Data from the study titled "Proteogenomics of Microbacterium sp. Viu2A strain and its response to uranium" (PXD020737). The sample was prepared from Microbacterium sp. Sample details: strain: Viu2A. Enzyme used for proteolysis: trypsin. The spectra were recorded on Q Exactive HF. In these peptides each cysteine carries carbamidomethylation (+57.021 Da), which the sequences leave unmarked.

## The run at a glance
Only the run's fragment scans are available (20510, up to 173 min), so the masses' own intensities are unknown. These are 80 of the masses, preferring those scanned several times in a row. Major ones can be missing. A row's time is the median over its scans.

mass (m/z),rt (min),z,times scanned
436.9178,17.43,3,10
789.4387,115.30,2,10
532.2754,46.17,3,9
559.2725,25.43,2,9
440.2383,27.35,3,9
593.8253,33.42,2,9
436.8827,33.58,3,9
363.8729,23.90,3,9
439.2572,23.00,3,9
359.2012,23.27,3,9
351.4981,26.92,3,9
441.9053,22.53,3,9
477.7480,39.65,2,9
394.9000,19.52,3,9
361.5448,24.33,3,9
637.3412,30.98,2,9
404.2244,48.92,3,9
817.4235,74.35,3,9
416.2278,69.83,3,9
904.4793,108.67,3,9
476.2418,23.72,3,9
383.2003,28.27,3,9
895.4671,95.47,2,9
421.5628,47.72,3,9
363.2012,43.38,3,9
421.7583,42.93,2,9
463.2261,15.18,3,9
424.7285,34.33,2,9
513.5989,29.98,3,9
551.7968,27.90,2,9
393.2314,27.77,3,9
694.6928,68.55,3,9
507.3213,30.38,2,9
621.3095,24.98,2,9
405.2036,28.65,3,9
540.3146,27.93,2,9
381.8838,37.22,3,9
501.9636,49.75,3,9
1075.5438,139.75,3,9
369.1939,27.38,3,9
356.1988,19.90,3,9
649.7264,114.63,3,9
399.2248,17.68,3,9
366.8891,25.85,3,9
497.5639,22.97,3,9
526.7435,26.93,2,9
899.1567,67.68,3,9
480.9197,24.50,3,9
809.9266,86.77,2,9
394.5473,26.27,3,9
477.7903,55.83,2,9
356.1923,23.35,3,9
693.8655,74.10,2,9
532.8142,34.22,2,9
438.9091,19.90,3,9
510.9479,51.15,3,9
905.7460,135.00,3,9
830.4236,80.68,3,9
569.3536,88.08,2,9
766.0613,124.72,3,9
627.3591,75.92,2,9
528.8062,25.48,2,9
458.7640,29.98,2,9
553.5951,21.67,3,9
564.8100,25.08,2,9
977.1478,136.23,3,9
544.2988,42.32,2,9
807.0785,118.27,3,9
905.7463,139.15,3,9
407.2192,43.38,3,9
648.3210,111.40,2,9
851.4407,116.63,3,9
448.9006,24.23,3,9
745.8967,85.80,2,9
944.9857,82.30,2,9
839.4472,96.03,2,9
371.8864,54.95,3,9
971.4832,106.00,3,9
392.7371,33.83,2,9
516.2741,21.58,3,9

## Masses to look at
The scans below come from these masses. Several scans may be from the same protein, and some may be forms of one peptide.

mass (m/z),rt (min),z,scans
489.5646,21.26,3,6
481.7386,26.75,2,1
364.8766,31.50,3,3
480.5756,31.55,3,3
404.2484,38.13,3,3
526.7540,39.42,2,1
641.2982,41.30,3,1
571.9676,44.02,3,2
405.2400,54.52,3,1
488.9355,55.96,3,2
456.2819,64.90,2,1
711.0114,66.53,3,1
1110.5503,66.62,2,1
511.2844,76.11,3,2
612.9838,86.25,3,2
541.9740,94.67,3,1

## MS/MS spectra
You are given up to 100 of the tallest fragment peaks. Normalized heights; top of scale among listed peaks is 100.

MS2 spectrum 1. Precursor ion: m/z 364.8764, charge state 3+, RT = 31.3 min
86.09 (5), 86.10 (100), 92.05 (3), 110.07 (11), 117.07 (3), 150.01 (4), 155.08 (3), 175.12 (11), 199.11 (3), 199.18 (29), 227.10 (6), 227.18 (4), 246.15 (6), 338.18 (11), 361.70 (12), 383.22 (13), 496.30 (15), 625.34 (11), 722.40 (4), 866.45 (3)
Fragment annotation: {"y1 +R": 175.12, "y2 +A": 246.15, "y3 +H": 383.22, "y4 +I": 496.30, "y5 +E": 625.34, "y6 +P": 722.40, "y6(2+)": 361.70, "y8 +SG": 866.45, "b2 +II": 227.18, "a2": 199.18, "int GP": 155.08, "int PE-CO": 199.11, "int PE": 227.10, "Imm-L/I": 86.10, "Imm-H": 110.07}
Top hit: IISGPEIHAR, high
Source protein: Ribonuclease J (rnj, A0A4Y4BDZ1, Microbacterium maritypicum)

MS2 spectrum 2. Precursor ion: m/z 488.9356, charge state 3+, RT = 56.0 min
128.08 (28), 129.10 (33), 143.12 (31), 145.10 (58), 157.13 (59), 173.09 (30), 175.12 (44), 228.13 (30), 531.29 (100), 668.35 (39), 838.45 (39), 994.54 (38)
Fragment annotation: {"y1 +R": 175.12, "y5": 531.29, "y6 +H": 668.35, "y8 +AV": 838.45, "y10 +GV": 994.54, "b2 +AT": 173.09, "a2": 145.10, "int GLG": 228.13}
Top hit: ATGAGLGVAVHAIGDR, fairly high
Source protein: Amidohydrolase family protein (F6W70_07970, A0AAD3X5D4, Microbacterium maritypicum)

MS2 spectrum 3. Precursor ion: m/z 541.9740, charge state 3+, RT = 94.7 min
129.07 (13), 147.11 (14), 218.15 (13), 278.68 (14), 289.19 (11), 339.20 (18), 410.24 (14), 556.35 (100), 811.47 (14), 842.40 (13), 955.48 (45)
Fragment annotation: {"y1 +K": 147.11, "y2 +A": 218.15, "y3 +A": 289.19, "y6 +PGL": 556.35, "y6(2+)": 278.68, "b2 +AG": 129.07, "b8": 842.40, "b9 +L": 955.48, "int PGLA": 339.20, "int PGLAA": 410.24}
Top hit: AGEDALRELIPGLAAK, fairly high
Source protein: SDR family NAD(P)-dependent oxidoreductase (F6W70_08195, A0AAD4A0A2, Microbacterium maritypicum)

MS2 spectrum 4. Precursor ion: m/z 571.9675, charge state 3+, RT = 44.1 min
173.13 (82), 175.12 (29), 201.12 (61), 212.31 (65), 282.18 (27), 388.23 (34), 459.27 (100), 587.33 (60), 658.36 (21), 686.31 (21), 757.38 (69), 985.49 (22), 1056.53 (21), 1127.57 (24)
Fragment annotation: {"y1 +R": 175.12, "y4 +AAA": 388.23, "y5 +A": 459.27, "y6 +Q": 587.33, "y7 +A": 658.36, "y15(2+)": 757.38, "b2 +VT": 201.12, "b9": 985.49, "b10 +A": 1056.53, "b11 +A": 1127.57, "b3-H2O": 282.18, "a2": 173.13}
Top hit: VTVVERDADAAQAAAAR, fairly high
Source protein: 3-hydroxyacyl-CoA dehydrogenase family protein (PWF71_05105, A0AAJ6AQP4, Microbacterium maritypicum)

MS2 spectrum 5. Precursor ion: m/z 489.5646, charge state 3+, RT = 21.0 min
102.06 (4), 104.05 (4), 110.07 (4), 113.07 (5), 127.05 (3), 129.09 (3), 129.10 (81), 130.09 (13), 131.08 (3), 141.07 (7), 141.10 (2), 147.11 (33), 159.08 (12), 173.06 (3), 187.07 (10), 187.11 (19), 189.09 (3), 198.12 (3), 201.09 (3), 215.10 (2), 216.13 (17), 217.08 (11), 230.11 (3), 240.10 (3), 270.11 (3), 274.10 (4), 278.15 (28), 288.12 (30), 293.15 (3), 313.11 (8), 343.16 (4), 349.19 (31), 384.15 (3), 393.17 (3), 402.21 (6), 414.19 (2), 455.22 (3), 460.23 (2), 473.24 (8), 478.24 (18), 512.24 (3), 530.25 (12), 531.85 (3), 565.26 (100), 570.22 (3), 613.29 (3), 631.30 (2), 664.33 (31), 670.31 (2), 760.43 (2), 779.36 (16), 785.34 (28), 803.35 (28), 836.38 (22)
Fragment annotation: {"y1 +K": 147.11, "y2 +M": 278.15, "y3 +A": 349.19, "y4 +E": 478.24, "y5 +S": 565.26, "y6 +V": 664.33, "y7 +D": 779.36, "y8 +G": 836.38, "b2 +SK": 216.13, "b5 +GEA": 473.24, "b6 +G": 530.25, "b7 +T": 631.30, "b9 +GD": 803.35, "y1-H2O": 129.10, "y1-NH3": 130.09, "y4-H2O": 460.23, "b2-H2O": 198.12, "b5-H2O": 455.22, "b6-H2O": 512.24, "b7-H2O": 613.29, "b8-H2O": 670.31, "b9-H2O": 785.34, "b9-H2O(2+)": 393.17, "int GT-CO": 131.08, "int GT-H2O": 141.07, "int GT": 159.08, "int GD": 173.06, "int GE": 187.07, "int VS": 187.11, "int SE-CO": 189.09, "int EA": 201.09, "int DV": 215.10, "int SE": 217.08, "int AGT": 230.11, "int SEA-H2O": 270.11, "int TGD": 274.10, "int SEA": 288.12, "Imm-E": 102.06, "Imm-M": 104.05}
Top hit: SKGEAGTGDVSEAMK, high
Source protein: Pyridoxal 5'-phosphate synthase subunit PdxS (pdxS, A0AAD3X558, Microbacterium maritypicum)

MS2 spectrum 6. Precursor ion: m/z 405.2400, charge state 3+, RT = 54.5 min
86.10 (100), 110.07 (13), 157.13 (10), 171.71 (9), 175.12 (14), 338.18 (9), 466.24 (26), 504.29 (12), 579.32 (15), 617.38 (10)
Fragment annotation: {"y1 +R": 175.12, "y2 +Y": 338.18, "y3 +Q": 466.24, "y4 +L": 579.32, "b5-H2O": 504.29, "b6-H2O": 617.38, "Imm-L/I": 86.10, "Imm-H": 110.07}
Top hit: VLHATILQYR, fairly high
Source protein: Uncharacterized protein (NMQ05_03870, A0ACD4B8X1, Microbacterium maritypicum)

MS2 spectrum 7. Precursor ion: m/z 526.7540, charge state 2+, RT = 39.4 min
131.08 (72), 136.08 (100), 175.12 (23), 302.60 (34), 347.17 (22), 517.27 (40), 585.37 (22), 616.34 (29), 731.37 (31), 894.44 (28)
Fragment annotation: {"y1 +R": 175.12, "y3 +GD": 347.17, "y5 +AV": 517.27, "y6 +V": 616.34, "y7 +D": 731.37, "y8 +Y": 894.44, "a2": 131.08, "Imm-Y": 136.08}
Top hit: SAYDVAVGDR, high
Source protein: dUTP diphosphatase (dut, A0ACD4BAU4, Microbacterium maritypicum)

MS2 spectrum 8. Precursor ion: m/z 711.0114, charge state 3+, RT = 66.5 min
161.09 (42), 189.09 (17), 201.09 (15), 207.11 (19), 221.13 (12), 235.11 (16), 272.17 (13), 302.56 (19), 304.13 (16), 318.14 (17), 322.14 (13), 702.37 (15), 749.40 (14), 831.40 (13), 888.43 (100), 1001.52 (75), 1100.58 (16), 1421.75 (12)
Fragment annotation: {"y2 +PR": 272.17, "y6": 702.37, "y7 +E": 831.40, "y8 +G": 888.43, "y9 +L": 1001.52, "y10 +V": 1100.58, "b2 +ST": 189.09, "b3-H2O": 318.14, "a2": 161.09, "int AE": 201.09, "int FS-CO": 207.11, "int FS": 235.11, "int FSS-H2O": 304.13, "int FSS": 322.14}
Top hit: STFSSAEGTYVLGEGMKNPR, fairly high
Source protein: Aspartate kinase (NMQ05_13965, A0ACD4B3Z8, Microbacterium maritypicum)

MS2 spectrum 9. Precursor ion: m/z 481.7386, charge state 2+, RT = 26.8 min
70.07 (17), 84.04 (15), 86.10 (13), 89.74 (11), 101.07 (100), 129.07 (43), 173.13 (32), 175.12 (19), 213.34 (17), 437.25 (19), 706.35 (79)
Fragment annotation: {"y1 +R": 175.12, "y3 +YV": 437.25, "y6 +PGD": 706.35, "b2 +GA": 129.07, "a2": 101.07, "Imm-P": 70.07, "Imm-Q-NH3": 84.04}
Top hit: GAQPGDYVR, high
Source protein: Pyruvate dehydrogenase E1 component alpha subunit (MLI01_08530, A0A4Y4B2K8, Microbacterium maritypicum)

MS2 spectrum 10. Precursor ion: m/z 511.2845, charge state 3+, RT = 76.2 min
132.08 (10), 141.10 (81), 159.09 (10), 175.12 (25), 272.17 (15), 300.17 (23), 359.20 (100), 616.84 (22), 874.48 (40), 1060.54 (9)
Fragment annotation: {"y1 +R": 175.12, "y3 +PS": 359.20, "y11(2+)": 616.84, "b2 +IW": 300.17, "a2": 272.17, "Imm-W": 159.09}
Top hit: IWVAGYIVRDPSR, fairly high
Source protein: Carbamoyl phosphate synthase small chain (carA, A0AAD3X6U0, Microbacterium maritypicum)

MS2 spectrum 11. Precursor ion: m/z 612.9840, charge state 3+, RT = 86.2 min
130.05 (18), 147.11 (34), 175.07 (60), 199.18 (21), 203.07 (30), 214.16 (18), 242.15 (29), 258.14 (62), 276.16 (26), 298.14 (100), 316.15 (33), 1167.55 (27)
Fragment annotation: {"y1 +K": 147.11, "y2 +E": 276.16, "y10": 1167.55, "b2 +DS": 203.07, "b3 +L": 316.15, "y2-H2O": 258.14, "b3-H2O": 298.14, "a2": 175.07, "int LQ-CO": 214.16, "int LQ": 242.15}
Top hit: DSLLQLAEDRGYTVEK, fairly high
Source protein: branched-chain-amino-acid transaminase (ilvE, A0A4Y4B6E4, Microbacterium maritypicum)

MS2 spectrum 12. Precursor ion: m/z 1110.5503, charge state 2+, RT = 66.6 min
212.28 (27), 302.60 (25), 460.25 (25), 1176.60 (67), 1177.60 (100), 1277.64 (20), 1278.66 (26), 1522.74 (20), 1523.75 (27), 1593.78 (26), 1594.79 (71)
Fragment annotation: {"y6": 460.25, "y14": 1176.60, "y15 +T": 1277.64, "y18 +SSA": 1522.74, "y19 +A": 1593.78, "y15+i": 1278.66, "y18+i": 1523.75}
Top hit: AAENAGIASSATPTGSGFGLGGGAAK, low
Source protein: Signal recognition particle protein (ffh, A0ACD4B1I5, Microbacterium maritypicum), if the peptide is right

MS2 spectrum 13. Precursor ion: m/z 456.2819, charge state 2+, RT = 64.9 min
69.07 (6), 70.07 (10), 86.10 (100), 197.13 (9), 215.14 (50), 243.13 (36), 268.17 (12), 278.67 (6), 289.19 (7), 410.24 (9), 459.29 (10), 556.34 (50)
Compared with scan 3, this peptide measures about 712.35 Da lighter. Shared peaks include scan 3's y3, y6 and y6(2+).
Fragment annotation: {"y3 +AAK": 289.19, "y5 +GL": 459.29, "y6 +P": 556.34, "y6(2+)": 278.67, "b2 +EL": 243.13, "a2": 215.14, "int IPG": 268.17, "int PGLAA": 410.24, "Imm-P": 70.07, "Imm-L/I": 86.10}
Top hit: ELIPGLAAK, high
Source protein: SDR family NAD(P)-dependent oxidoreductase (F6W70_08195, A0AAD4A0A2, Microbacterium maritypicum)

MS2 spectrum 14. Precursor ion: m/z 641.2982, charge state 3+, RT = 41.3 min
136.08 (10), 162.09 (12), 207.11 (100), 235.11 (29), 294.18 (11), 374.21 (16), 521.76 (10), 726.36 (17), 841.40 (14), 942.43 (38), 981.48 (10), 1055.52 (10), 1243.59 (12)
Fragment annotation: {"y4": 374.21, "y7 +SQH": 726.36, "y8 +D": 841.40, "y9 +T": 942.43, "y10 +I": 1055.52, "y12 +GM": 1243.59, "b2 +SF": 235.11, "a2": 207.11}
Top hit: SFTGSQAGMITDSQHGAAR, fairly high
Source protein: Aspartate kinase (NMQ05_13965, A0ACD4B3Z8, Microbacterium maritypicum)

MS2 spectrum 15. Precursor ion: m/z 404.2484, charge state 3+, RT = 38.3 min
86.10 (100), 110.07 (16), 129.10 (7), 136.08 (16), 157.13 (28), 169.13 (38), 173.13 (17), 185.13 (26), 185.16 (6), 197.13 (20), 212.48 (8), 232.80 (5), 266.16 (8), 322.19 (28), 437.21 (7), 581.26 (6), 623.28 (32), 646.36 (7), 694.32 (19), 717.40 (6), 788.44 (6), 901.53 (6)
Fragment annotation: {"y5": 646.36, "y6 +A": 717.40, "y7 +A": 788.44, "y8 +I": 901.53, "y1-H2O": 129.10, "Imm-L/I": 86.10, "Imm-H": 110.07, "Imm-Y": 136.08}
Top hit: LPVIAAYAHKK, fairly high
Source protein: Citrate synthase (gltA, A0A4Y4BAI9, Microbacterium maritypicum)

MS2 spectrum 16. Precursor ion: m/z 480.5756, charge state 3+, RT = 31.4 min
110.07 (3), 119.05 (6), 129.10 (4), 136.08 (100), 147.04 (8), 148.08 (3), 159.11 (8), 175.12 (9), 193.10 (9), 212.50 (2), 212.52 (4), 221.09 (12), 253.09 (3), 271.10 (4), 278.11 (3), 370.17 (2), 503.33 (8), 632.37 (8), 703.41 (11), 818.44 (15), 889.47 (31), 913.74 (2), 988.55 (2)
Fragment annotation: {"y1 +R": 175.12, "y4 +SIK": 503.33, "y5 +E": 632.37, "y6 +A": 703.41, "y7 +D": 818.44, "y8 +A": 889.47, "y9 +V": 988.55, "b2 +YG": 221.09, "b3 +G": 278.11, "a2": 193.10, "Imm-Y": 136.08}
Top hit: YGGSSVADAESIKR, high
Source protein: Aspartate kinase (NMQ05_13965, A0ACD4B3Z8, Microbacterium maritypicum)

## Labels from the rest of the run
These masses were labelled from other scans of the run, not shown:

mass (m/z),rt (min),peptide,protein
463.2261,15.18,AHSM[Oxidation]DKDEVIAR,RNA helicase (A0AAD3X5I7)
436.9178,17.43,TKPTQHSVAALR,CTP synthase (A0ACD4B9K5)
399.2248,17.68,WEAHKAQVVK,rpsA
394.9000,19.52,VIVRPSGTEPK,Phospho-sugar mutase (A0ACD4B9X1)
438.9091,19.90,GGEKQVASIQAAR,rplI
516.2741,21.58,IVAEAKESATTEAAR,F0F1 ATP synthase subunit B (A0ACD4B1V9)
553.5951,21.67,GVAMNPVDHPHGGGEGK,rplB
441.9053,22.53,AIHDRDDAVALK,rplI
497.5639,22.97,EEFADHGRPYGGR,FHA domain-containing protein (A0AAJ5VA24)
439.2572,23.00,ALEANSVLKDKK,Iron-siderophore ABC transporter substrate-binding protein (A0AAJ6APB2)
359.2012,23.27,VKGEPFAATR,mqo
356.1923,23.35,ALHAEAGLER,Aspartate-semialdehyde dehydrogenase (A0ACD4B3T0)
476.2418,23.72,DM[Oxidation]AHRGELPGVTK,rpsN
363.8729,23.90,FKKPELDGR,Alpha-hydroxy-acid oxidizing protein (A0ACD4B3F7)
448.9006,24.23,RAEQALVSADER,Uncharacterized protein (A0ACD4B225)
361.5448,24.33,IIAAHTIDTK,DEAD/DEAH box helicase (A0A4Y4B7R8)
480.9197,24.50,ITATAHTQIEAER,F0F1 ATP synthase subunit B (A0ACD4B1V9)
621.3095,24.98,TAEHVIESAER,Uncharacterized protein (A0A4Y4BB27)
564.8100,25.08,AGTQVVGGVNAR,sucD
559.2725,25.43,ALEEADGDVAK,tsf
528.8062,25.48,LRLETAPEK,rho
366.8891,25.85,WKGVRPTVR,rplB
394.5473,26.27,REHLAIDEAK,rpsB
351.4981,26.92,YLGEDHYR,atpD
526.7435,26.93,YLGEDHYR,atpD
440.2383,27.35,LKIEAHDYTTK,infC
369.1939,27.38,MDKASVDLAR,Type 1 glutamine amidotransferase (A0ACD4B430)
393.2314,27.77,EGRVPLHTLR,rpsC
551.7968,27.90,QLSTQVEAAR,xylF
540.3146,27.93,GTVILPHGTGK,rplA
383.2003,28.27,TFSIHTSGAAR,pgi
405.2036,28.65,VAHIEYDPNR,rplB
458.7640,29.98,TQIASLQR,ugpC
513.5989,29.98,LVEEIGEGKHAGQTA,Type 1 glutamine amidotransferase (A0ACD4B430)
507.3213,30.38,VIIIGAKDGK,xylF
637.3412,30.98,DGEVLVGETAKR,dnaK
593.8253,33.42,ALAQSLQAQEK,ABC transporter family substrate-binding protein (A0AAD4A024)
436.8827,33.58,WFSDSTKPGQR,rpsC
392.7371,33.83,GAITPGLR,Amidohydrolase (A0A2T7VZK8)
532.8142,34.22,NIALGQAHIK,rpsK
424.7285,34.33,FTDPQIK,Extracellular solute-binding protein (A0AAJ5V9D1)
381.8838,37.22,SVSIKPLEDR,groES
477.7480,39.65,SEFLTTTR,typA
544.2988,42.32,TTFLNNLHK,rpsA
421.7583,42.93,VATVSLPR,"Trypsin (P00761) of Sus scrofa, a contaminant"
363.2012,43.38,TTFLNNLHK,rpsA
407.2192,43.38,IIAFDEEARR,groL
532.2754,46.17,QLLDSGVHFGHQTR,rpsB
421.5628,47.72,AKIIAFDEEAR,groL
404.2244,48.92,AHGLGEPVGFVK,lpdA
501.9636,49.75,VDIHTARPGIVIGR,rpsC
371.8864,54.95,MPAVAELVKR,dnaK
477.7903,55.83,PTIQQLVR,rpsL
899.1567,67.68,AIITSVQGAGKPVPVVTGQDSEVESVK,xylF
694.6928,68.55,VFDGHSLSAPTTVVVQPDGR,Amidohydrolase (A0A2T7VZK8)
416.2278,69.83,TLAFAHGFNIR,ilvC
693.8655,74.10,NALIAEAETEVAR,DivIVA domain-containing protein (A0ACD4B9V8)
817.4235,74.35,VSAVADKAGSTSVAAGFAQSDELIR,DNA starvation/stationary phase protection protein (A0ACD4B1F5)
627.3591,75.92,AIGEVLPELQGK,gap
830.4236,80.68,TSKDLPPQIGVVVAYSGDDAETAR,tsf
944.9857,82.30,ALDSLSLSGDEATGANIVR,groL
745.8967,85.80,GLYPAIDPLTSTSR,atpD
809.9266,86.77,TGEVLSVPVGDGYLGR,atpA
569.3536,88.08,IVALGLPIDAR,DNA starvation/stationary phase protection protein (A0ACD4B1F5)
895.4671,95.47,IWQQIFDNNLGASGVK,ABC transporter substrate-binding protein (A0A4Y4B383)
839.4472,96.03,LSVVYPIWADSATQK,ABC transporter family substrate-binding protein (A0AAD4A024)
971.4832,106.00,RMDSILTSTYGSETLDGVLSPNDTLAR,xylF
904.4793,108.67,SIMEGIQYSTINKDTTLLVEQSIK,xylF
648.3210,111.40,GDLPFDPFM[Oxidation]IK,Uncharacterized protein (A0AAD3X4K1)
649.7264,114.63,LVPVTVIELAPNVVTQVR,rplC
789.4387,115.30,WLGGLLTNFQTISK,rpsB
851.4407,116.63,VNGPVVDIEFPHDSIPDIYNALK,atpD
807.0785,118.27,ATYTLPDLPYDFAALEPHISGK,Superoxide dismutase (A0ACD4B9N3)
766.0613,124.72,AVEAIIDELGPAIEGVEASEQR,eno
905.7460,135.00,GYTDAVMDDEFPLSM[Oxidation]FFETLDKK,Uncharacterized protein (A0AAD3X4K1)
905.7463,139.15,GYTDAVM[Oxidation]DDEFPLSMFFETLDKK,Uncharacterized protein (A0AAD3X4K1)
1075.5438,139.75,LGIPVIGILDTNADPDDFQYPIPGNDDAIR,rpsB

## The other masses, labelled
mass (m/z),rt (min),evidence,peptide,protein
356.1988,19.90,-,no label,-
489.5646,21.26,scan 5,SKGEAGTGDVSEAMK,pdxS
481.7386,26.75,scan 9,GAQPGDYVR,Pyruvate dehydrogenase E1 component alpha subunit (A0A4Y4B2K8)
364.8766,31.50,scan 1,IISGPEIHAR,rnj
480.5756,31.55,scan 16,YGGSSVADAESIKR,Aspartate kinase (A0ACD4B3Z8)
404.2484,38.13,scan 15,LPVIAAYAHKK,gltA
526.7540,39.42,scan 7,SAYDVAVGDR,dut
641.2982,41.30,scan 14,SFTGSQAGMITDSQHGAAR,Aspartate kinase (A0ACD4B3Z8)
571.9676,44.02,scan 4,VTVVERDADAAQAAAAR,3-hydroxyacyl-CoA dehydrogenase family protein (A0AAJ6AQP4)
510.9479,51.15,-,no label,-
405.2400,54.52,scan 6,VLHATILQYR,Uncharacterized protein (A0ACD4B8X1)
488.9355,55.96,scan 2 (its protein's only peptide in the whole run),ATGAGLGVAVHAIGDR,Amidohydrolase family protein (A0AAD3X5D4) (rests on one peptide)
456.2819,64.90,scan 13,ELIPGLAAK,SDR family NAD(P)-dependent oxidoreductase (A0AAD4A0A2)
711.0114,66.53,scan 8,STFSSAEGTYVLGEGMKNPR,Aspartate kinase (A0ACD4B3Z8)
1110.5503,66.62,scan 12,AAENAGIASSATPTGSGFGLGGGAAK (uncertain),"ffh, if the peptide is right"
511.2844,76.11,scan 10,IWVAGYIVRDPSR,carA
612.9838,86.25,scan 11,DSLLQLAEDRGYTVEK,ilvE
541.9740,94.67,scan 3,AGEDALRELIPGLAAK,SDR family NAD(P)-dependent oxidoreductase (A0AAD4A0A2)
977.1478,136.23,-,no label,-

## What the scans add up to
- Scans 3 and 13: 2 peptides of SDR family NAD(P)-dependent oxidoreductase (F6W70_08195, A0AAD4A0A2, Microbacterium maritypicum). These scans cover residues 165-180 of its 254 residues.
- Scans 8, 14 and 16: 3 peptides of Aspartate kinase (NMQ05_13965, A0ACD4B3Z8, Microbacterium maritypicum). These scans cover residues 8-21, 94-112 and 231-250 of its 426 residues.